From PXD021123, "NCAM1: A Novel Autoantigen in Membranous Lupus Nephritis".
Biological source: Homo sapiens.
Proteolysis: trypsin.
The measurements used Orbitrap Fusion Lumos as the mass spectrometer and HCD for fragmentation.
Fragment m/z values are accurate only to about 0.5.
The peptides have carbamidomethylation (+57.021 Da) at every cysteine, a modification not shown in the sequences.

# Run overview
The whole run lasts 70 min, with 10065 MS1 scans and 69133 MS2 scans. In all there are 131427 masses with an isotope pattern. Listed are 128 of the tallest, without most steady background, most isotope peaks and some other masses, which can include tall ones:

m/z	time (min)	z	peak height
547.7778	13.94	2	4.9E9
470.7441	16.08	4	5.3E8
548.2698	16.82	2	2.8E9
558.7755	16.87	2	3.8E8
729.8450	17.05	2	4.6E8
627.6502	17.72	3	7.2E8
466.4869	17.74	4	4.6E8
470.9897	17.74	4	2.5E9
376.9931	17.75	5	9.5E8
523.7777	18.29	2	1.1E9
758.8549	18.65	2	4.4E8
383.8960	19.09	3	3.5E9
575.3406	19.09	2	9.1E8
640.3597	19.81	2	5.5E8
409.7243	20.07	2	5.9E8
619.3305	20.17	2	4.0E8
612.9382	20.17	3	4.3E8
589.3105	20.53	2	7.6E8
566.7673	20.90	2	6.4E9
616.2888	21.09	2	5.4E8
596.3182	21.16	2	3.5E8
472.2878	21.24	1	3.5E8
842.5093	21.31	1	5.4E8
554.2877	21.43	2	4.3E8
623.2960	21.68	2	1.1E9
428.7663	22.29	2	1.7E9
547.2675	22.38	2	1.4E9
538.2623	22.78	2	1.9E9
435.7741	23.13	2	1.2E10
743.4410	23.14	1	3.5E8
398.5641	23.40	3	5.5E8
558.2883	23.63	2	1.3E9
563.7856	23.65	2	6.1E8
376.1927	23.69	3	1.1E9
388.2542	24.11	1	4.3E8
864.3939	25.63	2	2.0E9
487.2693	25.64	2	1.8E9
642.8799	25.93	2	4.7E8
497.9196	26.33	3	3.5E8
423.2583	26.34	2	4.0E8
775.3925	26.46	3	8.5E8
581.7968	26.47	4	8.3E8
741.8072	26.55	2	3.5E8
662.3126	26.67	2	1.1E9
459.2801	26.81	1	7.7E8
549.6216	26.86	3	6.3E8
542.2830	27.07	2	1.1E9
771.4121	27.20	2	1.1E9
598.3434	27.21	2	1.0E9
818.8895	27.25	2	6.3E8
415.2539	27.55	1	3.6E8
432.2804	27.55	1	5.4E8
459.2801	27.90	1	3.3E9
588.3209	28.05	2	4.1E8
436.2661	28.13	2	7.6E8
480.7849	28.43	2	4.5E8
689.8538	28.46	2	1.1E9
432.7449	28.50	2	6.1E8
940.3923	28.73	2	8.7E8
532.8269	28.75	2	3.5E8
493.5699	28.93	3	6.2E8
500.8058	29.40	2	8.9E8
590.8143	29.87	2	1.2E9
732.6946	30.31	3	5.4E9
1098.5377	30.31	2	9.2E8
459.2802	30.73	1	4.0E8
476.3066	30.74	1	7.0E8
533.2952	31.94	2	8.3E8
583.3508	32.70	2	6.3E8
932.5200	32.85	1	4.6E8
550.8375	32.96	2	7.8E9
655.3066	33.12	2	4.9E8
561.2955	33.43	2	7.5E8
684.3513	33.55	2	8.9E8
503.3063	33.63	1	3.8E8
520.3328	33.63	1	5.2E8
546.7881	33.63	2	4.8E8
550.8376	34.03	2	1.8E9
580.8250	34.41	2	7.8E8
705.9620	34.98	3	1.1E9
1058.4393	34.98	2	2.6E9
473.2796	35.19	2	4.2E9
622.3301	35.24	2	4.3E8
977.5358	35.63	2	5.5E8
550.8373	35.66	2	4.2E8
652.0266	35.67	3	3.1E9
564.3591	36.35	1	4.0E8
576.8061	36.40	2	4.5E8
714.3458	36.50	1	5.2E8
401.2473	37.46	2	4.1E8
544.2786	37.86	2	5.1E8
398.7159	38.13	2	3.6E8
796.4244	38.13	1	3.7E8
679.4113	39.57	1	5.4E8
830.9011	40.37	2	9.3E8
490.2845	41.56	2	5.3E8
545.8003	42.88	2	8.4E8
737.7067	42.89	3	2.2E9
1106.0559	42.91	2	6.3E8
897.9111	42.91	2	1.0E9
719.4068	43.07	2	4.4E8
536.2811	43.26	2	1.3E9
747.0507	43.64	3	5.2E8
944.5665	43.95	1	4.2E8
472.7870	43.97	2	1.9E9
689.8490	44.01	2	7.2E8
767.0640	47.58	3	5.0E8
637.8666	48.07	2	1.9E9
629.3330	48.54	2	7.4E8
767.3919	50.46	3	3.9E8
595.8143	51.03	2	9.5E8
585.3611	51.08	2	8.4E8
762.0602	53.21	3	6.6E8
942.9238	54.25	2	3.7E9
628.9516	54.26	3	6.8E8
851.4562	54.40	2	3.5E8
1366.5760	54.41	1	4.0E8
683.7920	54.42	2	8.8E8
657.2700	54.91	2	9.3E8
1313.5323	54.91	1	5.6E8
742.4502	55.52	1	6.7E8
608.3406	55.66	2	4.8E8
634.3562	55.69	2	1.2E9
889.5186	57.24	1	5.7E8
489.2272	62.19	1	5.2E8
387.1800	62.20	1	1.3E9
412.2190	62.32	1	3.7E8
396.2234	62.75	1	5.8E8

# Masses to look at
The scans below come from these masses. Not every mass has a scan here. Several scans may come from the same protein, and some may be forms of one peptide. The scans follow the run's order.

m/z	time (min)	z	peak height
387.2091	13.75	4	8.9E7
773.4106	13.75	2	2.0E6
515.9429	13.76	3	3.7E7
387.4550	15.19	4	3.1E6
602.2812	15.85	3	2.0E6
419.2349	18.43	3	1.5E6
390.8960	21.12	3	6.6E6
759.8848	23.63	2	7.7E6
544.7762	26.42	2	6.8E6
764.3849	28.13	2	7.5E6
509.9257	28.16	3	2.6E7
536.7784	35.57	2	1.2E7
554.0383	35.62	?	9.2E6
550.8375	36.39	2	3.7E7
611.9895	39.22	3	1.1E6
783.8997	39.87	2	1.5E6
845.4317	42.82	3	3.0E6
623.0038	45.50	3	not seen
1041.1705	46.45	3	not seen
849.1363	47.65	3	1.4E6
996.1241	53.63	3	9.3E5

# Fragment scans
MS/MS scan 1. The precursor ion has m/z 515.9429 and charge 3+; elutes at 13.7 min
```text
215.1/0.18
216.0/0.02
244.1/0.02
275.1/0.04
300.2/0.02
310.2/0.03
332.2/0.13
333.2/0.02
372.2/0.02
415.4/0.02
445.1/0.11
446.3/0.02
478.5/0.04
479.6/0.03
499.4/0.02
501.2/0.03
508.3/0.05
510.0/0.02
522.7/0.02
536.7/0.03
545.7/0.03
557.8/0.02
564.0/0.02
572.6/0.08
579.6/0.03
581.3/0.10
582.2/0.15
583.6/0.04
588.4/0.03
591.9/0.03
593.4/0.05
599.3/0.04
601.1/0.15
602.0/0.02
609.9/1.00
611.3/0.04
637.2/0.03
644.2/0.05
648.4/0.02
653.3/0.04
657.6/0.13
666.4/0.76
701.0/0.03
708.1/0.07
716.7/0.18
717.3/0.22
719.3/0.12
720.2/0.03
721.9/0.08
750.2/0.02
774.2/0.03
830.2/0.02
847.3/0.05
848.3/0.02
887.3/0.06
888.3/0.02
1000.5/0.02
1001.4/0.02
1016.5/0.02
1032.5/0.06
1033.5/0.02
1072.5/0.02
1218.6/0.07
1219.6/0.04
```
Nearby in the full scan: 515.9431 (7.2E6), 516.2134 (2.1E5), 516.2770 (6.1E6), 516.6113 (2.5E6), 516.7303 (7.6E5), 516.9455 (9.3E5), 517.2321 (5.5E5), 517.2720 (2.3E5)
Top candidate: LTIGEGQQHHLGGAK
Chance of being right: 99%
Marked peaks:
```text
215.1/0.18 [b2+]
216.0/0.02 [?]
244.1/0.02 [?]
275.1/0.04 [y3+]
300.2/0.02 [?]
310.2/0.03 [b3-H2O+]
332.2/0.13 [y4+]
333.2/0.02 [?]
372.2/0.02 [?]
415.4/0.02 [?]
445.1/0.11 [y5+]
446.3/0.02 [y5+ iso1]
478.5/0.04 [?]
479.6/0.03 [?]
499.4/0.02 [?]
501.2/0.03 [?]
508.3/0.05 [?]
510.0/0.02 [?]
522.7/0.02 [?]
536.7/0.03 [?]
545.7/0.03 [?]
557.8/0.02 [?]
564.0/0.02 [?]
572.6/0.08 [?]
579.6/0.03 [?]
581.3/0.10 [y11++]
582.2/0.15 [y6+]
583.6/0.04 [?]
588.4/0.03 [?]
591.9/0.03 [?]
593.4/0.05 [?]
599.3/0.04 [?]
601.1/0.15 [y12-H2O++ or y12-NH3++]
602.0/0.02 [?]
609.9/1.00 [y12++]
611.3/0.04 [?]
637.2/0.03 [?]
644.2/0.05 [?]
648.4/0.02 [?]
653.3/0.04 [?]
657.6/0.13 [y13-H2O++]
666.4/0.76 [y13++]
701.0/0.03 [?]
708.1/0.07 [?]
716.7/0.18 [?]
717.3/0.22 [y14++]
719.3/0.12 [y7+]
720.2/0.03 [y7+ iso1]
721.9/0.08 [?]
750.2/0.02 [?]
774.2/0.03 [?]
830.2/0.02 [?]
847.3/0.05 [y8+]
848.3/0.02 [y8+ iso1]
887.3/0.06 [?]
888.3/0.02 [?]
1000.5/0.02 [?]
1001.4/0.02 [?]
1016.5/0.02 [?]
1032.5/0.06 [y10+]
1033.5/0.02 [y10+ iso1]
1072.5/0.02 [?]
1218.6/0.07 [y12+]
1219.6/0.04 [y12+ iso1]
```

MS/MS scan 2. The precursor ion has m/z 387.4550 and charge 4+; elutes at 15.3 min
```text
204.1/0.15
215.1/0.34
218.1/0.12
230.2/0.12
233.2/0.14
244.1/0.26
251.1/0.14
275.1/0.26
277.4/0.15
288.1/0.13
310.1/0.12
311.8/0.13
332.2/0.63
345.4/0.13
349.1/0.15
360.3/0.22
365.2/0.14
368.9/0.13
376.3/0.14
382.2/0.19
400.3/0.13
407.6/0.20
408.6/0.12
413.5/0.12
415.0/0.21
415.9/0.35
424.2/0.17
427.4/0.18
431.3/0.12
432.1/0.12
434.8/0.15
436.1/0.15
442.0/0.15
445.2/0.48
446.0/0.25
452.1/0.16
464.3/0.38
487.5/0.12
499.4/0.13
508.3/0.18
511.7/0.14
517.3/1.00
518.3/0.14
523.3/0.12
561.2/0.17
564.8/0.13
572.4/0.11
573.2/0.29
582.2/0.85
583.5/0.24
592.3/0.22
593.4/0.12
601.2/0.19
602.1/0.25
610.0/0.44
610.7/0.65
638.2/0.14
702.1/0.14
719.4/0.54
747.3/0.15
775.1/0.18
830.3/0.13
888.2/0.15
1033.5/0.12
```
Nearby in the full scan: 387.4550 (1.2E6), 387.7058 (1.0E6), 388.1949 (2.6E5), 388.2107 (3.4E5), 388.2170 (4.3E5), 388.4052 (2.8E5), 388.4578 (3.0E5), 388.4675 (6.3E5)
Relative to scan 1, the neutral mass is about 0.98 Da heavier. Recurring here: scan 1's b2+, y3+, y4+, y5+, y6+ and y7+.
Top candidate: LTIGEGQ[Deamidated]QHHLGGAK
Chance of being right: 70%
Runners-up: LTIGEGQQ[Deamidated]HHLGGAK 15%
Marked peaks for the leading candidate:
```text
204.1/0.15 [?]
215.1/0.34 [b2+]
218.1/0.12 [y2+]
230.2/0.12 [?]
233.2/0.14 [?]
244.1/0.26 [?]
251.1/0.14 [?]
275.1/0.26 [y3+]
277.4/0.15 [?]
288.1/0.13 [?]
310.1/0.12 [?]
311.8/0.13 [?]
332.2/0.63 [y4+]
345.4/0.13 [?]
349.1/0.15 [?]
360.3/0.22 [y7++]
365.2/0.14 [?]
368.9/0.13 [?]
376.3/0.14 [?]
382.2/0.19 [?]
400.3/0.13 [?]
407.6/0.20 [?]
408.6/0.12 [?]
413.5/0.12 [?]
415.0/0.21 [?]
415.9/0.35 [?]
424.2/0.17 [y8++]
427.4/0.18 [?]
431.3/0.12 [?]
432.1/0.12 [?]
434.8/0.15 [?]
436.1/0.15 [?]
442.0/0.15 [?]
445.2/0.48 [y5+]
446.0/0.25 [?]
452.1/0.16 [?]
464.3/0.38 [?]
487.5/0.12 [?]
499.4/0.13 [?]
508.3/0.18 [?]
511.7/0.14 [?]
517.3/1.00 [y10++]
518.3/0.14 [?]
523.3/0.12 [?]
561.2/0.17 [?]
564.8/0.13 [?]
572.4/0.11 [?]
573.2/0.29 [?]
582.2/0.85 [y6+]
583.5/0.24 [?]
592.3/0.22 [?]
593.4/0.12 [?]
601.2/0.19 [?]
602.1/0.25 [?]
610.0/0.44 [?]
610.7/0.65 [y12++]
638.2/0.14 [?]
702.1/0.14 [?]
719.4/0.54 [y7+]
747.3/0.15 [?]
775.1/0.18 [?]
830.3/0.13 [?]
888.2/0.15 [?]
1033.5/0.12 [y10+]
```

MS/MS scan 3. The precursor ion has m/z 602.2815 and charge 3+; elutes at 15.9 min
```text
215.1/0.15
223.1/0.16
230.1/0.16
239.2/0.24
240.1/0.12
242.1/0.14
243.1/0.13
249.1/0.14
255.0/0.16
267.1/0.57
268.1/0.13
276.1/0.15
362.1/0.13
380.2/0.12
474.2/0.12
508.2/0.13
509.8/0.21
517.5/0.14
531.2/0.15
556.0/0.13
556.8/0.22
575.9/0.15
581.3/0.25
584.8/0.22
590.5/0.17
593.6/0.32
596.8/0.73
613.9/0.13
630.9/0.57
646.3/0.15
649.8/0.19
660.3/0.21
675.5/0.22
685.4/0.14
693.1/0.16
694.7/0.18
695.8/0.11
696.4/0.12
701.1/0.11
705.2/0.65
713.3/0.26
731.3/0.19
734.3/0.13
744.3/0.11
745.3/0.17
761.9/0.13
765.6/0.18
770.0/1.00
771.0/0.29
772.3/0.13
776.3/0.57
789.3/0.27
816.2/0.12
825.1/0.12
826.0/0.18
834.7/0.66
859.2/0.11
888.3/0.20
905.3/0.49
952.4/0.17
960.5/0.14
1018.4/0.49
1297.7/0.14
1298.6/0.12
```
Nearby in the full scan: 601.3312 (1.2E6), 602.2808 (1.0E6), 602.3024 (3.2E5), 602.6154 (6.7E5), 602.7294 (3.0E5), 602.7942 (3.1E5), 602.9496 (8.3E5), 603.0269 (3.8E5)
Top candidate: HELQANCYEEVK[Methyl]DR
Chance of being right: 55%
Runners-up: HELQANCYEE[Methyl]VKDR 10%; HELQANCYEEVKD[Methyl]R 10%; HELQANCYE[Methyl]EVKDR 10%
Marked peaks for the leading candidate:
```text
215.1/0.15 [?]
223.1/0.16 [?]
230.1/0.16 [?]
239.2/0.24 [a2+]
240.1/0.12 [?]
242.1/0.14 [?]
243.1/0.13 [?]
249.1/0.14 [b2-H2O+]
255.0/0.16 [?]
267.1/0.57 [b2+]
268.1/0.13 [?]
276.1/0.15 [?]
362.1/0.13 [b3-H2O+]
380.2/0.12 [b3+]
474.2/0.12 [?]
508.2/0.13 [b4+]
509.8/0.21 [?]
517.5/0.14 [?]
531.2/0.15 [y4+]
556.0/0.13 [?]
556.8/0.22 [y8++ or y13+++]
575.9/0.15 [?]
581.3/0.25 [?]
584.8/0.22 [?]
590.5/0.17 [?]
593.6/0.32 [?]
596.8/0.73 [?]
613.9/0.13 [y9++]
630.9/0.57 [?]
646.3/0.15 [?]
649.8/0.19 [?]
660.3/0.21 [y5+]
675.5/0.22 [?]
685.4/0.14 [?]
693.1/0.16 [b6+]
694.7/0.18 [?]
695.8/0.11 [?]
696.4/0.12 [?]
701.1/0.11 [?]
705.2/0.65 [?]
713.3/0.26 [y11++]
731.3/0.19 [?]
734.3/0.13 [?]
744.3/0.11 [?]
745.3/0.17 [?]
761.9/0.13 [?]
765.6/0.18 [?]
770.0/1.00 [y12++]
771.0/0.29 [?]
772.3/0.13 [?]
776.3/0.57 [?]
789.3/0.27 [y6+]
816.2/0.12 [b13++]
825.1/0.12 [?]
826.0/0.18 [?]
834.7/0.66 [y13++]
859.2/0.11 [?]
888.3/0.20 [?]
905.3/0.49 [?]
952.4/0.17 [y7+]
960.5/0.14 [?]
1018.4/0.49 [?]
1297.7/0.14 [y10+]
1298.6/0.12 [y10+ iso1]
```

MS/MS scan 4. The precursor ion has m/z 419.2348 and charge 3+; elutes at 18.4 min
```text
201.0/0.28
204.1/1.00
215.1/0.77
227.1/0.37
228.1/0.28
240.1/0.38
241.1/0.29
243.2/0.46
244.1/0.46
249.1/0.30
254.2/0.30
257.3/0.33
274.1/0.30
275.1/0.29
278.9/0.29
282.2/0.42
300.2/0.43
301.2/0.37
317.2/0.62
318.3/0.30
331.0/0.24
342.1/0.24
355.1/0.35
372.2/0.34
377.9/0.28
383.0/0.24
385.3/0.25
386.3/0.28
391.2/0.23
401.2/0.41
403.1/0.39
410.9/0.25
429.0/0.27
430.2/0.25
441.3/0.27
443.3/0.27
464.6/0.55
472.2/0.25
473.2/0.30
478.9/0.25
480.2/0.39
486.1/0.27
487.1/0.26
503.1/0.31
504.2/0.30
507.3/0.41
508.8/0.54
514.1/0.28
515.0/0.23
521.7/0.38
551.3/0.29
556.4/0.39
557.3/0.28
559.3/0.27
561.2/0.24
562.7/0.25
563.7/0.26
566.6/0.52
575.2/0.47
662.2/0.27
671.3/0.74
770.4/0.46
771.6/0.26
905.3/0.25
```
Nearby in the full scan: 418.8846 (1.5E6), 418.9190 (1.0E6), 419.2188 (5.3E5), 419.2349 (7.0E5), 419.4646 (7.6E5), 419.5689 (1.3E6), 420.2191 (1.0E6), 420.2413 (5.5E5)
Top candidate: no peptide assigned

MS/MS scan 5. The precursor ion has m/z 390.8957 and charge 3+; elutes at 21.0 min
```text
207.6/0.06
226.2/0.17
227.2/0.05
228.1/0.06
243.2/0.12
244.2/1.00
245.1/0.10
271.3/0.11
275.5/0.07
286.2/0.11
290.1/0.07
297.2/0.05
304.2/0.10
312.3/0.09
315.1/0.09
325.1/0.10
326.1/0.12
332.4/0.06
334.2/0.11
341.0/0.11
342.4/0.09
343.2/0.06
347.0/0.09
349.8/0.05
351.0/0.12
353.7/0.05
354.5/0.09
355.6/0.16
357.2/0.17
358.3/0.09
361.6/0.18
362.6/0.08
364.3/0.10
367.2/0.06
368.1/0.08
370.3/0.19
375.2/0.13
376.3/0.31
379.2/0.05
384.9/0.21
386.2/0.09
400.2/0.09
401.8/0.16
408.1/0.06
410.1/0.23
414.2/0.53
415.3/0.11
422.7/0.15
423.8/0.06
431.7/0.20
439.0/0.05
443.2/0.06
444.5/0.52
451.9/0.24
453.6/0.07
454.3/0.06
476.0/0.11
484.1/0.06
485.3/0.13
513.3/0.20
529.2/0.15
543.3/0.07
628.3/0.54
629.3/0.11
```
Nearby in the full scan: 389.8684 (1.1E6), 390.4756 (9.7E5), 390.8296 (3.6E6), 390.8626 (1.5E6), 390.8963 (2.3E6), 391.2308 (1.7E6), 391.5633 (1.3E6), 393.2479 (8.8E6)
Top candidate: no peptide assigned

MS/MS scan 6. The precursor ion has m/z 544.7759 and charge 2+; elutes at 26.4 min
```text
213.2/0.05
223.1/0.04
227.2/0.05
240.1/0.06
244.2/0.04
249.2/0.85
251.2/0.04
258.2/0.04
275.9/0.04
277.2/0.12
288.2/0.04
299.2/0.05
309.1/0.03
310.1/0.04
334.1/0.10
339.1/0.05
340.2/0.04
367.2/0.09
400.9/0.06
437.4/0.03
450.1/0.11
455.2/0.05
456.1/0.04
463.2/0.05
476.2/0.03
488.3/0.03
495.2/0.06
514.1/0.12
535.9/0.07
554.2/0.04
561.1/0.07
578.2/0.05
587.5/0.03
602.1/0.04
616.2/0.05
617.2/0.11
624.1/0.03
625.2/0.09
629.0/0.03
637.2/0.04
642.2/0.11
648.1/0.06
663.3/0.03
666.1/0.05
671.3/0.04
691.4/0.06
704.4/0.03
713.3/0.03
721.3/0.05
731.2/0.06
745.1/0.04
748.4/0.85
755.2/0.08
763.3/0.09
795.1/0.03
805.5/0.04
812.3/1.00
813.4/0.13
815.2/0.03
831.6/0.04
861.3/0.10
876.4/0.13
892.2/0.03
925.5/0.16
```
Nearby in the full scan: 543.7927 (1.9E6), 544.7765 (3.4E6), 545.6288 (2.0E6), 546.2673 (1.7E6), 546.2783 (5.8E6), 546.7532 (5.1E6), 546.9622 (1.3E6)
Top candidate: YLGLQM[Oxidation]GYK
Chance of being right: 99%
Marked peaks:
```text
213.2/0.05 [?]
223.1/0.04 [?]
227.2/0.05 [?]
240.1/0.06 [?]
244.2/0.04 [?]
249.2/0.85 [a2+]
251.2/0.04 [?]
258.2/0.04 [?]
275.9/0.04 [?]
277.2/0.12 [b2+]
288.2/0.04 [?]
299.2/0.05 [?]
309.1/0.03 [?]
310.1/0.04 [y2+]
334.1/0.10 [b3+]
339.1/0.05 [?]
340.2/0.04 [?]
367.2/0.09 [y3+]
400.9/0.06 [?]
437.4/0.03 [?]
450.1/0.11 [?]
455.2/0.05 [?]
456.1/0.04 [?]
463.2/0.05 [?]
476.2/0.03 [?]
488.3/0.03 [?]
495.2/0.06 [?]
514.1/0.12 [y4+]
535.9/0.07 [?]
554.2/0.04 [?]
561.1/0.07 [?]
578.2/0.05 [?]
587.5/0.03 [?]
602.1/0.04 [?]
616.2/0.05 [?]
617.2/0.11 [?]
624.1/0.03 [?]
625.2/0.09 [y5-NH3+]
629.0/0.03 [?]
637.2/0.04 [?]
642.2/0.11 [y5+]
648.1/0.06 [?]
663.3/0.03 [?]
666.1/0.05 [?]
671.3/0.04 [?]
691.4/0.06 [?]
704.4/0.03 [b6-H2O+]
713.3/0.03 [?]
721.3/0.05 [?]
731.2/0.06 [?]
745.1/0.04 [?]
748.4/0.85 [?]
755.2/0.08 [y6+]
763.3/0.09 [?]
795.1/0.03 [?]
805.5/0.04 [?]
812.3/1.00 [y7+]
813.4/0.13 [y7+ iso1]
815.2/0.03 [?]
831.6/0.04 [?]
861.3/0.10 [?]
876.4/0.13 [?]
892.2/0.03 [?]
925.5/0.16 [y8+]
```

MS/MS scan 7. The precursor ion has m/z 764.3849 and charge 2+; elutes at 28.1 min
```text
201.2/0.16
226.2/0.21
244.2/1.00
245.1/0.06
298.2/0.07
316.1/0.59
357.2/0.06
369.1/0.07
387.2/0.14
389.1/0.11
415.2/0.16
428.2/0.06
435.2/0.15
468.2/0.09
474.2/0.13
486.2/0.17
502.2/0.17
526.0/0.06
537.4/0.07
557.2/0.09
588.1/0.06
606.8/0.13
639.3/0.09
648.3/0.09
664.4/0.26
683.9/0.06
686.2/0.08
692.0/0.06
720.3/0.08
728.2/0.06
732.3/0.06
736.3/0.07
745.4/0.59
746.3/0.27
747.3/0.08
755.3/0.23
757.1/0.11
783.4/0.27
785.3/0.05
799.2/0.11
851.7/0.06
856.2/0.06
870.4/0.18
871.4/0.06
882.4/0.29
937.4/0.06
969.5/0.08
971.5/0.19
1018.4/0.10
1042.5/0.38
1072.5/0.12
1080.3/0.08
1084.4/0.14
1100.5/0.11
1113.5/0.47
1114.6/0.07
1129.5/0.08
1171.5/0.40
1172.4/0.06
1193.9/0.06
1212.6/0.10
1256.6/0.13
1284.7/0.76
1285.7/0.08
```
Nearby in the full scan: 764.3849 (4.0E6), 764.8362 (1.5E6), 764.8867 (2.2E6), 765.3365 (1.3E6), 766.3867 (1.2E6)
Top candidate: SIDVACHPGYALPK
Chance of being right: 99%
Marked peaks:
```text
201.2/0.16 [b2+]
226.2/0.21 [y2-H2O+]
244.2/1.00 [y2+]
245.1/0.06 [?]
298.2/0.07 [b3-H2O+]
316.1/0.59 [b3+]
357.2/0.06 [y3+]
369.1/0.07 [?]
387.2/0.14 [a4+]
389.1/0.11 [?]
415.2/0.16 [b4+]
428.2/0.06 [y4+]
435.2/0.15 [?]
468.2/0.09 [b5-H2O+]
474.2/0.13 [?]
486.2/0.17 [b5+]
502.2/0.17 [?]
526.0/0.06 [?]
537.4/0.07 [?]
557.2/0.09 [y10++]
588.1/0.06 [?]
606.8/0.13 [y11++]
639.3/0.09 [?]
648.3/0.09 [y6+]
664.4/0.26 [y12++]
683.9/0.06 [?]
686.2/0.08 [?]
692.0/0.06 [?]
720.3/0.08 [?]
728.2/0.06 [?]
732.3/0.06 [?]
736.3/0.07 [?]
745.4/0.59 [y7+]
746.3/0.27 [y7+ iso1]
747.3/0.08 [?]
755.3/0.23 [?]
757.1/0.11 [?]
783.4/0.27 [b7+]
785.3/0.05 [?]
799.2/0.11 [?]
851.7/0.06 [?]
856.2/0.06 [?]
870.4/0.18 [?]
871.4/0.06 [?]
882.4/0.29 [y8+]
937.4/0.06 [b9+]
969.5/0.08 [?]
971.5/0.19 [?]
1018.4/0.10 [?]
1042.5/0.38 [y9+]
1072.5/0.12 [a10+]
1080.3/0.08 [?]
1084.4/0.14 [?]
1100.5/0.11 [b10+]
1113.5/0.47 [y10+]
1114.6/0.07 [y10+ iso1]
1129.5/0.08 [?]
1171.5/0.40 [b11+]
1172.4/0.06 [b11+ iso1]
1193.9/0.06 [?]
1212.6/0.10 [y11+]
1256.6/0.13 [a12+]
1284.7/0.76 [b12+]
1285.7/0.08 [b12+ iso1]
```

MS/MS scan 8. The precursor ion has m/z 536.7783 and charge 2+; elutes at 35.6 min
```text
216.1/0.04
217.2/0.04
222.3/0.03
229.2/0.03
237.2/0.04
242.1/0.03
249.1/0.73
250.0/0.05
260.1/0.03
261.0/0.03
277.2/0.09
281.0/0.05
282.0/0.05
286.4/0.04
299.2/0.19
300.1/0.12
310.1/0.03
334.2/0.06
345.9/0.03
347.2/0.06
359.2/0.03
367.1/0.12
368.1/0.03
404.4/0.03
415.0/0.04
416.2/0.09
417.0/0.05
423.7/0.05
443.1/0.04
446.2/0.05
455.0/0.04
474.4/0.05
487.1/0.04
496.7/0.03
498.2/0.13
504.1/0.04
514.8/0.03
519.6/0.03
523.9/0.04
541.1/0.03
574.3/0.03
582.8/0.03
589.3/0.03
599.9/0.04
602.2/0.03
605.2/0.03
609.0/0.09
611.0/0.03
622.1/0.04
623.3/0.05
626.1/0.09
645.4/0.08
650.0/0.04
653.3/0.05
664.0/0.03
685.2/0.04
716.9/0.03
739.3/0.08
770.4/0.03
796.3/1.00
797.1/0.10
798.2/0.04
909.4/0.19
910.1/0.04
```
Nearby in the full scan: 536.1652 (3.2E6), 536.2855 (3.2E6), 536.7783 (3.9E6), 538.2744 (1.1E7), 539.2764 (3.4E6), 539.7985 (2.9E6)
Compared with scan 6, the neutral mass is about 16.00 Da lighter. Shared peaks include scan 6's b2+, b3+, y2+ and y3+. Shifted by that mass: scan 6's y4+ to 498.2, y5+ to 626.1, y6+ to 739.3, y7+ to 796.3, y8+ to 909.4.
Top candidate: YLGLQMGYK
Chance of being right: 99%
Marked peaks:
```text
216.1/0.04 [?]
217.2/0.04 [?]
222.3/0.03 [?]
229.2/0.03 [?]
237.2/0.04 [?]
242.1/0.03 [?]
249.1/0.73 [a2+]
250.0/0.05 [?]
260.1/0.03 [?]
261.0/0.03 [?]
277.2/0.09 [b2+]
281.0/0.05 [?]
282.0/0.05 [?]
286.4/0.04 [?]
299.2/0.19 [?]
300.1/0.12 [?]
310.1/0.03 [y2+]
334.2/0.06 [b3+]
345.9/0.03 [?]
347.2/0.06 [?]
359.2/0.03 [?]
367.1/0.12 [y3+]
368.1/0.03 [y3+ iso1]
404.4/0.03 [?]
415.0/0.04 [?]
416.2/0.09 [?]
417.0/0.05 [?]
423.7/0.05 [?]
443.1/0.04 [?]
446.2/0.05 [?]
455.0/0.04 [?]
474.4/0.05 [?]
487.1/0.04 [?]
496.7/0.03 [?]
498.2/0.13 [y4+]
504.1/0.04 [?]
514.8/0.03 [?]
519.6/0.03 [?]
523.9/0.04 [?]
541.1/0.03 [?]
574.3/0.03 [?]
582.8/0.03 [?]
589.3/0.03 [?]
599.9/0.04 [?]
602.2/0.03 [?]
605.2/0.03 [?]
609.0/0.09 [?]
611.0/0.03 [?]
622.1/0.04 [?]
623.3/0.05 [?]
626.1/0.09 [y5+]
645.4/0.08 [?]
650.0/0.04 [?]
653.3/0.05 [?]
664.0/0.03 [?]
685.2/0.04 [?]
716.9/0.03 [?]
739.3/0.08 [y6+]
770.4/0.03 [?]
796.3/1.00 [y7+]
797.1/0.10 [?]
798.2/0.04 [?]
909.4/0.19 [y8+]
910.1/0.04 [?]
```

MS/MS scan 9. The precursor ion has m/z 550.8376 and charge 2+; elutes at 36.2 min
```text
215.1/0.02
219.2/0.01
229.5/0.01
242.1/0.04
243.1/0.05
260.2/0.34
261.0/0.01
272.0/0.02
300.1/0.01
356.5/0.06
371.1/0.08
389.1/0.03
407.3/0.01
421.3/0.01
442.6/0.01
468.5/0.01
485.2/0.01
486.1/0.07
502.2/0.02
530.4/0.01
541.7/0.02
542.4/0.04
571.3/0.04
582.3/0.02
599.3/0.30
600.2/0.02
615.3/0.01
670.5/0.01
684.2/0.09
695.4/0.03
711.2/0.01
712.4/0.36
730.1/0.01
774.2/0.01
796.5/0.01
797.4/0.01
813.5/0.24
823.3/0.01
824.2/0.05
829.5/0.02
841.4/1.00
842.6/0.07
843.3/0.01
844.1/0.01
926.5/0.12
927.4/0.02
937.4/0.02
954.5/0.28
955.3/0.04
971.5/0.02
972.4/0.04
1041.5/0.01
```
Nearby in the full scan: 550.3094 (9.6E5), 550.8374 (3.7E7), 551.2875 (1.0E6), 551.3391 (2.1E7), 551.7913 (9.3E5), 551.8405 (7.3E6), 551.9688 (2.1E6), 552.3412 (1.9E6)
Top candidate: IKDKNEILK
Chance of being right: 60%
Marked peaks:
```text
215.1/0.02 [?]
219.2/0.01 [?]
229.5/0.01 [?]
242.1/0.04 [?]
243.1/0.05 [?]
260.2/0.34 [y2+]
261.0/0.01 [?]
272.0/0.02 [?]
300.1/0.01 [?]
356.5/0.06 [?]
371.1/0.08 [?]
389.1/0.03 [?]
407.3/0.01 [?]
421.3/0.01 [?]
442.6/0.01 [?]
468.5/0.01 [?]
485.2/0.01 [?]
486.1/0.07 [?]
502.2/0.02 [?]
530.4/0.01 [?]
541.7/0.02 [precursor-H2O++]
542.4/0.04 [?]
571.3/0.04 [a5+]
582.3/0.02 [?]
599.3/0.30 [b5+]
600.2/0.02 [b5+ iso1]
615.3/0.01 [?]
670.5/0.01 [?]
684.2/0.09 [?]
695.4/0.03 [?]
711.2/0.01 [?]
712.4/0.36 [?]
730.1/0.01 [?]
774.2/0.01 [?]
796.5/0.01 [?]
797.4/0.01 [?]
813.5/0.24 [a7+]
823.3/0.01 [?]
824.2/0.05 [?]
829.5/0.02 [?]
841.4/1.00 [b7+]
842.6/0.07 [b7+ iso1]
843.3/0.01 [?]
844.1/0.01 [?]
926.5/0.12 [a8+]
927.4/0.02 [?]
937.4/0.02 [b8-NH3+]
954.5/0.28 [b8+]
955.3/0.04 [?]
971.5/0.02 [?]
972.4/0.04 [?]
1041.5/0.01 [?]
```

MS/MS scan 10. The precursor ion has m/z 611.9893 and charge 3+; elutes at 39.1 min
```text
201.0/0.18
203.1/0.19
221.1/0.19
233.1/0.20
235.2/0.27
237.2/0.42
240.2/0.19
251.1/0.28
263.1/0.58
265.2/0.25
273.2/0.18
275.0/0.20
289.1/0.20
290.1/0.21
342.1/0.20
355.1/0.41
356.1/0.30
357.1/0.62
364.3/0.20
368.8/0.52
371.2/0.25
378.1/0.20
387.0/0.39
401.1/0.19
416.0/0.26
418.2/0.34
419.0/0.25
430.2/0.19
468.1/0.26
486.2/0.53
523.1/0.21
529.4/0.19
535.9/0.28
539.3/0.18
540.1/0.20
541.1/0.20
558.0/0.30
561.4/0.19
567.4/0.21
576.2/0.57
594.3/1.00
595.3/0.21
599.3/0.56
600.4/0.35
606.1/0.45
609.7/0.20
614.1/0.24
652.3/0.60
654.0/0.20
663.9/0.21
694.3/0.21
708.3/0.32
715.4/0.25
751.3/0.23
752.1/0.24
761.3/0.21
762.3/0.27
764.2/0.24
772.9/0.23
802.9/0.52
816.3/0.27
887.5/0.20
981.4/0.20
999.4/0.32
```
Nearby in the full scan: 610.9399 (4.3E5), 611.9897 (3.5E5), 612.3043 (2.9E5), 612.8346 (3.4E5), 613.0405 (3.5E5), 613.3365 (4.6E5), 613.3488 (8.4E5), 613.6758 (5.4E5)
Top candidate: unidentified

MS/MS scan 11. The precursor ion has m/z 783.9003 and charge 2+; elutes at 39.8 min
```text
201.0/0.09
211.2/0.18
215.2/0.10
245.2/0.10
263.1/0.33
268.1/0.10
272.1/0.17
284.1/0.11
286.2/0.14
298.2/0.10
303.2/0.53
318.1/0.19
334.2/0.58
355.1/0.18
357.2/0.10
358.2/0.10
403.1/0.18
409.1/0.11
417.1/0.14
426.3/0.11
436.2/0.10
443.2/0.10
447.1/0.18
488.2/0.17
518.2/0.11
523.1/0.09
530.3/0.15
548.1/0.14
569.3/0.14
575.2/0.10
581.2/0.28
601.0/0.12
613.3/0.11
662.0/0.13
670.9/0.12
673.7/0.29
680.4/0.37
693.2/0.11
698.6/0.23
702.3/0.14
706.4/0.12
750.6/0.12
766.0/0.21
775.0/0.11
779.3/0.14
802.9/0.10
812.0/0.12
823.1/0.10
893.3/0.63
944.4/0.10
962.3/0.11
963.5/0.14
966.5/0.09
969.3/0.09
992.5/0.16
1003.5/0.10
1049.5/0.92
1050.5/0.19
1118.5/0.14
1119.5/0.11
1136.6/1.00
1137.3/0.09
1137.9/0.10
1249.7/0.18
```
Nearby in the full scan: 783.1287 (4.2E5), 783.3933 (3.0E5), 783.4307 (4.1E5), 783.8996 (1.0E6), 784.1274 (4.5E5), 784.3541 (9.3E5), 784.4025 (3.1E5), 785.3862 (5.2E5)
Top candidate: YGPLSGVNVVYDQR
Chance of being right: 99%
Marked peaks:
```text
201.0/0.09 [?]
211.2/0.18 [?]
215.2/0.10 [?]
245.2/0.10 [?]
263.1/0.33 [?]
268.1/0.10 [?]
272.1/0.17 [?]
284.1/0.11 [?]
286.2/0.14 [y2-NH3+]
298.2/0.10 [?]
303.2/0.53 [y2+]
318.1/0.19 [b3+]
334.2/0.58 [?]
355.1/0.18 [?]
357.2/0.10 [?]
358.2/0.10 [?]
403.1/0.18 [?]
409.1/0.11 [?]
417.1/0.14 [?]
426.3/0.11 [?]
436.2/0.10 [?]
443.2/0.10 [?]
447.1/0.18 [?]
488.2/0.17 [?]
518.2/0.11 [b5+]
523.1/0.09 [?]
530.3/0.15 [?]
548.1/0.14 [?]
569.3/0.14 [?]
575.2/0.10 [b6+]
581.2/0.28 [y4+]
601.0/0.12 [?]
613.3/0.11 [?]
662.0/0.13 [?]
670.9/0.12 [?]
673.7/0.29 [?]
680.4/0.37 [y5+]
693.2/0.11 [?]
698.6/0.23 [?]
702.3/0.14 [?]
706.4/0.12 [?]
750.6/0.12 [?]
766.0/0.21 [?]
775.0/0.11 [precursor-H2O++]
779.3/0.14 [y6+]
802.9/0.10 [?]
812.0/0.12 [?]
823.1/0.10 [?]
893.3/0.63 [y7+]
944.4/0.10 [?]
962.3/0.11 [?]
963.5/0.14 [?]
966.5/0.09 [?]
969.3/0.09 [?]
992.5/0.16 [y8+]
1003.5/0.10 [?]
1049.5/0.92 [y9+]
1050.5/0.19 [y9+ iso1]
1118.5/0.14 [?]
1119.5/0.11 [?]
1136.6/1.00 [y10+]
1137.3/0.09 [?]
1137.9/0.10 [?]
1249.7/0.18 [y11+]
```

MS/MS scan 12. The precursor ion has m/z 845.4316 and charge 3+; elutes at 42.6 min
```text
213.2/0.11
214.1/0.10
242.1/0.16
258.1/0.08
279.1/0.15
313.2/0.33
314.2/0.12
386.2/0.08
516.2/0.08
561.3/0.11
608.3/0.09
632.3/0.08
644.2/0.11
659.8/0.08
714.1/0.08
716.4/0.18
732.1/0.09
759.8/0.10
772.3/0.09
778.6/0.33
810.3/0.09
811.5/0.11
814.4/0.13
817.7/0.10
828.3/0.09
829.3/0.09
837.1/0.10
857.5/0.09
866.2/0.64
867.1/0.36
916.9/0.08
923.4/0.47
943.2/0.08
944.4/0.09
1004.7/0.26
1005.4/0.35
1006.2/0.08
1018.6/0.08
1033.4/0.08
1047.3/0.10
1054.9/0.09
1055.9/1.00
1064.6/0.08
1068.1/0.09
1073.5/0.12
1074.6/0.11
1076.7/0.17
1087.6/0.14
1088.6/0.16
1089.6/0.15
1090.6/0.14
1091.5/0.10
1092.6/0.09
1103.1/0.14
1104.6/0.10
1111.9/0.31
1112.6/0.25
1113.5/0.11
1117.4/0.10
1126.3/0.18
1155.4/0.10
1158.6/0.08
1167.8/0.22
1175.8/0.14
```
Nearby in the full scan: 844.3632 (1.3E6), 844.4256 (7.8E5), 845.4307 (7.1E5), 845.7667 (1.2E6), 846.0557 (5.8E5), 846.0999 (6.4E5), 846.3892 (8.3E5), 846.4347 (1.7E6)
Top candidate: AIQLTYNPDESSK[Methyl]PNMIDAATLK
Chance of being right: 35%
Runners-up: AIQLTYNPDESSKPNMID[Methyl]AATLK 30%; AIQLTYNPDESSKPNMIDAATLK[Methyl] 5%
Marked peaks for the leading candidate:
```text
213.2/0.11 [?]
214.1/0.10 [?]
242.1/0.16 [y2-H2O+]
258.1/0.08 [?]
279.1/0.15 [?]
313.2/0.33 [b3+]
314.2/0.12 [?]
386.2/0.08 [?]
516.2/0.08 [?]
561.3/0.11 [?]
608.3/0.09 [?]
632.3/0.08 [?]
644.2/0.11 [?]
659.8/0.08 [?]
714.1/0.08 [?]
716.4/0.18 [?]
732.1/0.09 [?]
759.8/0.10 [y14++]
772.3/0.09 [?]
778.6/0.33 [?]
810.3/0.09 [?]
811.5/0.11 [?]
814.4/0.13 [?]
817.7/0.10 [y15++]
828.3/0.09 [?]
829.3/0.09 [?]
837.1/0.10 [b15++]
857.5/0.09 [?]
866.2/0.64 [y16++]
867.1/0.36 [?]
916.9/0.08 [?]
923.4/0.47 [y17++]
943.2/0.08 [?]
944.4/0.09 [?]
1004.7/0.26 [y18++]
1005.4/0.35 [?]
1006.2/0.08 [?]
1018.6/0.08 [?]
1033.4/0.08 [?]
1047.3/0.10 [?]
1054.9/0.09 [y19++]
1055.9/1.00 [?]
1064.6/0.08 [?]
1068.1/0.09 [?]
1073.5/0.12 [y10+]
1074.6/0.11 [?]
1076.7/0.17 [?]
1087.6/0.14 [b20++]
1088.6/0.16 [?]
1089.6/0.15 [?]
1090.6/0.14 [?]
1091.5/0.10 [?]
1092.6/0.09 [?]
1103.1/0.14 [?]
1104.6/0.10 [?]
1111.9/0.31 [y20++]
1112.6/0.25 [?]
1113.5/0.11 [?]
1117.4/0.10 [?]
1126.3/0.18 [?]
1155.4/0.10 [?]
1158.6/0.08 [?]
1167.8/0.22 [?]
1175.8/0.14 [y21++]
```

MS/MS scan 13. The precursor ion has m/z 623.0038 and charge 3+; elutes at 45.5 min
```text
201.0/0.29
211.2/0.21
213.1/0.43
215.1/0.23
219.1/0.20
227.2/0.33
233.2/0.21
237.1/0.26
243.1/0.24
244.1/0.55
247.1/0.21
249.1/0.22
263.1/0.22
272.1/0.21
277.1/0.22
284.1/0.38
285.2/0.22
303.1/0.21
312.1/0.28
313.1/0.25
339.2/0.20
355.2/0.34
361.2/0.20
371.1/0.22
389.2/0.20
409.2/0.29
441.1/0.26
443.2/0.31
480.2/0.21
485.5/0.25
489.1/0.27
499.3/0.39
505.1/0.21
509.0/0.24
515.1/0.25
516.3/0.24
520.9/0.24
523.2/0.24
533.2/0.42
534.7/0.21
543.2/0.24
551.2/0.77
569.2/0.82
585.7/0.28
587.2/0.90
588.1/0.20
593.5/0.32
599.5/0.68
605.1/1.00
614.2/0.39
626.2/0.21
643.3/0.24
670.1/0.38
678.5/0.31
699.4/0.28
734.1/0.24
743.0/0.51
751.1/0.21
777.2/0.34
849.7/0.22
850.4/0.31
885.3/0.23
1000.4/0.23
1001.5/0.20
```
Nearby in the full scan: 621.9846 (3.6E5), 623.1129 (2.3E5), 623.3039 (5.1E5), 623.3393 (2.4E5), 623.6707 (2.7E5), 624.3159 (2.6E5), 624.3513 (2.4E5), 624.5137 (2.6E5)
Top candidate: APDVEGQGLDWSLK[Methyl]IPK
Chance of being right: 80%
Marked peaks:
```text
201.0/0.29 [?]
211.2/0.21 [?]
213.1/0.43 [?]
215.1/0.23 [?]
219.1/0.20 [?]
227.2/0.33 [?]
233.2/0.21 [?]
237.1/0.26 [?]
243.1/0.24 [?]
244.1/0.55 [y2+]
247.1/0.21 [?]
249.1/0.22 [?]
263.1/0.22 [?]
272.1/0.21 [?]
277.1/0.22 [?]
284.1/0.38 [b3+]
285.2/0.22 [?]
303.1/0.21 [?]
312.1/0.28 [?]
313.1/0.25 [?]
339.2/0.20 [y3-H2O+]
355.2/0.34 [?]
361.2/0.20 [?]
371.1/0.22 [?]
389.2/0.20 [?]
409.2/0.29 [?]
441.1/0.26 [?]
443.2/0.31 [?]
480.2/0.21 [?]
485.5/0.25 [?]
489.1/0.27 [?]
499.3/0.39 [y4+]
505.1/0.21 [?]
509.0/0.24 [?]
515.1/0.25 [?]
516.3/0.24 [?]
520.9/0.24 [?]
523.2/0.24 [?]
533.2/0.42 [?]
534.7/0.21 [?]
543.2/0.24 [?]
551.2/0.77 [b6-H2O+]
569.2/0.82 [b6+]
585.7/0.28 [?]
587.2/0.90 [?]
588.1/0.20 [?]
593.5/0.32 [?]
599.5/0.68 [y16+++]
605.1/1.00 [?]
614.2/0.39 [?]
626.2/0.21 [?]
643.3/0.24 [?]
670.1/0.38 [?]
678.5/0.31 [y12++]
699.4/0.28 [y6+]
734.1/0.24 [?]
743.0/0.51 [y13++]
751.1/0.21 [?]
777.2/0.34 [?]
849.7/0.22 [?]
850.4/0.31 [y15++]
885.3/0.23 [?]
1000.4/0.23 [?]
1001.5/0.20 [?]
```

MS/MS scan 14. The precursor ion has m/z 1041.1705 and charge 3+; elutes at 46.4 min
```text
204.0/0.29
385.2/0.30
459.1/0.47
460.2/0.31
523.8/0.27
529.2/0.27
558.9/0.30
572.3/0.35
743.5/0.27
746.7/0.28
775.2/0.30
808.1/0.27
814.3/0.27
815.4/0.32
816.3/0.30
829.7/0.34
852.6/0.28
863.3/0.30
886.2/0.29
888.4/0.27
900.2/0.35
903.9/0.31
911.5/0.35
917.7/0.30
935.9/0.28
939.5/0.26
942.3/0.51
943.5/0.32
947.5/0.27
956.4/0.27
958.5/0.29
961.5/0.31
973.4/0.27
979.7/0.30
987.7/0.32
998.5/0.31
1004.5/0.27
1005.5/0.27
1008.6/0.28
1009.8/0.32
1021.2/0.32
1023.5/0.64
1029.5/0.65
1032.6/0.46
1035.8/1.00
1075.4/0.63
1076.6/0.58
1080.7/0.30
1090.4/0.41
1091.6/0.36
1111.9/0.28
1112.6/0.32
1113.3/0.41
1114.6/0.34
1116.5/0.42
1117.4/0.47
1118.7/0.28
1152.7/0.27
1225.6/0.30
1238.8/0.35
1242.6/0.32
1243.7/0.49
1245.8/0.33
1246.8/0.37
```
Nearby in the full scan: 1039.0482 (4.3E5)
Top candidate: AHTPTP[Oxidation]GIYMGRPTHSGGGGGGGGGGGGGGGGRRR with an M+2 precursor
Chance of being right: 40%
Runners-up: AHTPTPGIYM[Oxidation]GRPTHSGGGGGGGGGGGGGGGGRRR with an M+2 precursor 30%
Marked peaks for the leading candidate:
```text
204.0/0.29 [b4++]
385.2/0.30 [?]
459.1/0.47 [?]
460.2/0.31 [?]
523.8/0.27 [?]
529.2/0.27 [?]
558.9/0.30 [?]
572.3/0.35 [?]
743.5/0.27 [?]
746.7/0.28 [?]
775.2/0.30 [?]
808.1/0.27 [?]
814.3/0.27 [?]
815.4/0.32 [?]
816.3/0.30 [?]
829.7/0.34 [y9+]
852.6/0.28 [?]
863.3/0.30 [y22++]
886.2/0.29 [?]
888.4/0.27 [?]
900.2/0.35 [?]
903.9/0.31 [?]
911.5/0.35 [y23++]
917.7/0.30 [?]
935.9/0.28 [?]
939.5/0.26 [?]
942.3/0.51 [?]
943.5/0.32 [?]
947.5/0.27 [?]
956.4/0.27 [?]
958.5/0.29 [?]
961.5/0.31 [?]
973.4/0.27 [?]
979.7/0.30 [?]
987.7/0.32 [?]
998.5/0.31 [?]
1004.5/0.27 [?]
1005.5/0.27 [?]
1008.6/0.28 [?]
1009.8/0.32 [?]
1021.2/0.32 [?]
1023.5/0.64 [?]
1029.5/0.65 [?]
1032.6/0.46 [?]
1035.8/1.00 [?]
1075.4/0.63 [?]
1076.6/0.58 [?]
1080.7/0.30 [?]
1090.4/0.41 [?]
1091.6/0.36 [?]
1111.9/0.28 [?]
1112.6/0.32 [?]
1113.3/0.41 [?]
1114.6/0.34 [y14+]
1116.5/0.42 [?]
1117.4/0.47 [b25++]
1118.7/0.28 [?]
1152.7/0.27 [?]
1225.6/0.30 [?]
1238.8/0.35 [?]
1242.6/0.32 [?]
1243.7/0.49 [?]
1245.8/0.33 [?]
1246.8/0.37 [?]
```

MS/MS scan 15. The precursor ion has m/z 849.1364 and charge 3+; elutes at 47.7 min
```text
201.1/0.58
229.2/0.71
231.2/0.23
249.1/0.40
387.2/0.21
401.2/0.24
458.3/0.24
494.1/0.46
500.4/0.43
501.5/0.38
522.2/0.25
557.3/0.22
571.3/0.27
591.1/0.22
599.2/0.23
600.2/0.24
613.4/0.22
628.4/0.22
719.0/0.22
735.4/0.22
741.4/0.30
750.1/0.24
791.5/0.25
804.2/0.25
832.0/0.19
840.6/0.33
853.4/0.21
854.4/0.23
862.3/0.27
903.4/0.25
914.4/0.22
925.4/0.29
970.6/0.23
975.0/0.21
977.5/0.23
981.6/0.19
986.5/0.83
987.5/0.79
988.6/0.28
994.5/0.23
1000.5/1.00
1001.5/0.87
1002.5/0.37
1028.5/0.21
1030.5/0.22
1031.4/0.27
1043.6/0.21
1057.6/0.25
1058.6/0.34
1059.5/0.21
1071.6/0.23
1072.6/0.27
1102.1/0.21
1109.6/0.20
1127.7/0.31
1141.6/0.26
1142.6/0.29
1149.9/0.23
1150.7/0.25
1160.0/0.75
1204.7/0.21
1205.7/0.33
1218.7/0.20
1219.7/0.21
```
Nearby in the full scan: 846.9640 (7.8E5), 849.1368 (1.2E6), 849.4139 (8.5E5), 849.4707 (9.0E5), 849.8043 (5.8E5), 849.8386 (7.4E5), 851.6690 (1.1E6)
Top candidate: VETGVLKPGM[Oxidation]VVTFAPVNVTTE[Methyl]VK
Chance of being right: 35%
Runners-up: VETGVLK[Methyl]PGM[Oxidation]VVTFAPVNVTTEVK 25%; VETGVLKPGM[Oxidation]VVTFAPVNVTTEVK[Methyl] 15%; VE[Methyl]TGVLKP[Oxidation]GMVVTFAPVNVTTEVK 5%
Marked peaks for the leading candidate:
```text
201.1/0.58 [a2+]
229.2/0.71 [b2+]
231.2/0.23 [?]
249.1/0.40 [?]
387.2/0.21 [b4+]
401.2/0.24 [?]
458.3/0.24 [a5+]
494.1/0.46 [?]
500.4/0.43 [?]
501.5/0.38 [?]
522.2/0.25 [?]
557.3/0.22 [?]
571.3/0.27 [?]
591.1/0.22 [?]
599.2/0.23 [b6+]
600.2/0.24 [?]
613.4/0.22 [?]
628.4/0.22 [?]
719.0/0.22 [?]
735.4/0.22 [?]
741.4/0.30 [?]
750.1/0.24 [?]
791.5/0.25 [?]
804.2/0.25 [?]
832.0/0.19 [?]
840.6/0.33 [?]
853.4/0.21 [?]
854.4/0.23 [?]
862.3/0.27 [?]
903.4/0.25 [y8+]
914.4/0.22 [?]
925.4/0.29 [?]
970.6/0.23 [?]
975.0/0.21 [?]
977.5/0.23 [?]
981.6/0.19 [?]
986.5/0.83 [?]
987.5/0.79 [?]
988.6/0.28 [?]
994.5/0.23 [?]
1000.5/1.00 [y9+]
1001.5/0.87 [?]
1002.5/0.37 [?]
1028.5/0.21 [b10+ or b20++]
1030.5/0.22 [y19++]
1031.4/0.27 [?]
1043.6/0.21 [?]
1057.6/0.25 [?]
1058.6/0.34 [?]
1059.5/0.21 [?]
1071.6/0.23 [y10+]
1072.6/0.27 [?]
1102.1/0.21 [?]
1109.6/0.20 [b11-H2O+]
1127.7/0.31 [b11+]
1141.6/0.26 [?]
1142.6/0.29 [?]
1149.9/0.23 [?]
1150.7/0.25 [?]
1160.0/0.75 [?]
1204.7/0.21 [?]
1205.7/0.33 [?]
1218.7/0.20 [y11+]
1219.7/0.21 [?]
```

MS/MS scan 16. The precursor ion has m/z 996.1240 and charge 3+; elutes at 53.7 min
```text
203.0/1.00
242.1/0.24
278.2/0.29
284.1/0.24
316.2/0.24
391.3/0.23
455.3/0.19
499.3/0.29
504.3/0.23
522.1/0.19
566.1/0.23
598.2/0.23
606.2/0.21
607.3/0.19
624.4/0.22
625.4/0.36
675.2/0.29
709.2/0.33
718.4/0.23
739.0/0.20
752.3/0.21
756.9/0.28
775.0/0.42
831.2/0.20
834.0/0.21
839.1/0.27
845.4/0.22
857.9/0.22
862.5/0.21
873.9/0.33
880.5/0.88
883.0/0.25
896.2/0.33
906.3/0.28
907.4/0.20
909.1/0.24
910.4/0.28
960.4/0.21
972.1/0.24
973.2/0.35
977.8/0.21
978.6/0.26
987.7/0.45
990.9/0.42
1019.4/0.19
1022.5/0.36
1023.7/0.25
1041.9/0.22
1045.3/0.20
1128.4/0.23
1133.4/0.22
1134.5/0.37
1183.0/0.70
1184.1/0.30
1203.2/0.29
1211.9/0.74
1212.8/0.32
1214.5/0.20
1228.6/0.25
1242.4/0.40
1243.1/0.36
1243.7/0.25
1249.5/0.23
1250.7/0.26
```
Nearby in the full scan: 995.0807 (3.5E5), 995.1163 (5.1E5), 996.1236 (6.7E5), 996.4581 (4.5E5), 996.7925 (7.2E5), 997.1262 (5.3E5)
Top candidate: GPEGPQGP[Oxidation]P[Oxidation]GHQGPP[Oxidation]GP[Oxidation]DECEILDIIMK
Chance of being right: 40%
Runners-up: GPEGP[Oxidation]QGPP[Oxidation]GHQGPP[Oxidation]GP[Oxidation]DECEILDIIMK 15%; GPEGPQGP[Oxidation]P[Oxidation]GHQGP[Oxidation]P[Oxidation]GPDECEILDIIMK 10%
Marked peaks for the leading candidate:
```text
203.0/1.00 [?]
242.1/0.24 [?]
278.2/0.29 [y2+]
284.1/0.24 [b3+]
316.2/0.24 [?]
391.3/0.23 [y3+]
455.3/0.19 [?]
499.3/0.29 [?]
504.3/0.23 [y4+]
522.1/0.19 [b11++]
566.1/0.23 [b6+]
598.2/0.23 [?]
606.2/0.21 [b7-NH3+]
607.3/0.19 [?]
624.4/0.22 [?]
625.4/0.36 [?]
675.2/0.29 [?]
709.2/0.33 [?]
718.4/0.23 [b8-H2O+]
739.0/0.20 [?]
752.3/0.21 [?]
756.9/0.28 [?]
775.0/0.42 [y13++]
831.2/0.20 [y14++ or b9-H2O+]
834.0/0.21 [?]
839.1/0.27 [?]
845.4/0.22 [y7+]
857.9/0.22 [?]
862.5/0.21 [b18++]
873.9/0.33 [?]
880.5/0.88 [?]
883.0/0.25 [y24+++]
896.2/0.33 [?]
906.3/0.28 [b10+]
907.4/0.20 [b10+ iso1]
909.1/0.24 [?]
910.4/0.28 [?]
960.4/0.21 [?]
972.1/0.24 [?]
973.2/0.35 [?]
977.8/0.21 [?]
978.6/0.26 [?]
987.7/0.45 [?]
990.9/0.42 [?]
1019.4/0.19 [?]
1022.5/0.36 [?]
1023.7/0.25 [?]
1041.9/0.22 [?]
1045.3/0.20 [?]
1128.4/0.23 [b22++]
1133.4/0.22 [?]
1134.5/0.37 [y9+]
1183.0/0.70 [?]
1184.1/0.30 [?]
1203.2/0.29 [?]
1211.9/0.74 [?]
1212.8/0.32 [?]
1214.5/0.20 [?]
1228.6/0.25 [b13+]
1242.4/0.40 [b24++]
1243.1/0.36 [?]
1243.7/0.25 [?]
1249.5/0.23 [?]
1250.7/0.26 [?]
```

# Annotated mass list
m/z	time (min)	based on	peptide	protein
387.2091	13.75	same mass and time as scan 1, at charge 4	LTIGEGQQHHLGGAK	FGG
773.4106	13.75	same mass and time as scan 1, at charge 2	LTIGEGQQHHLGGAK	FGG
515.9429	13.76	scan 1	LTIGEGQQHHLGGAK	FGG
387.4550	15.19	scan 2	LTIGEGQ[Deamidated]QHHLGGAK (site uncertain)	FGG
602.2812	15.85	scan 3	HELQANCYEEVK[Methyl]DR (site uncertain)	CFL1
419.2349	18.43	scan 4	unassigned	-
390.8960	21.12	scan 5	unassigned	-
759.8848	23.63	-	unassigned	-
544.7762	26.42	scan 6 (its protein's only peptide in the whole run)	YLGLQM[Oxidation]GYK	SLCO2A1 (rests on one peptide)
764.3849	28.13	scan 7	SIDVACHPGYALPK	CFH
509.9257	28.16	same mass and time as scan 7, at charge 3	SIDVACHPGYALPK	CFH
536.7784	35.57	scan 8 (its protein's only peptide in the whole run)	YLGLQMGYK	SLCO2A1 (rests on one peptide)
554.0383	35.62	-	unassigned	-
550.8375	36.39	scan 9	IKDKNEILK (uncertain)	UACA, if the peptide is right
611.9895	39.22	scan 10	unassigned	-
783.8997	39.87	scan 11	YGPLSGVNVVYDQR	TRA2A
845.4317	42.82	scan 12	AIQLTYNPDESSK[Methyl]PNMIDAATLK (only a guess)	FGG, if the peptide is right
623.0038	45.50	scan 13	APDVEGQGLDWSLK[Methyl]IPK (uncertain)	AHNAK, if the peptide is right
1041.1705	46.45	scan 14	AHTPTP[Oxidation]GIYMGRPTHSGGGGGGGGGGGGGGGGRRR with an M+2 precursor (only a guess)	TRA2A, if the peptide is right
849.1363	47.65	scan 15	VETGVLKPGM[Oxidation]VVTFAPVNVTTE[Methyl]VK (only a guess)	EEF1A1 (or a close relative), if the peptide is right
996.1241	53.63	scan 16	GPEGPQGP[Oxidation]P[Oxidation]GHQGPP[Oxidation]GP[Oxidation]DECEILDIIMK (only a guess)	COL6A1, if the peptide is right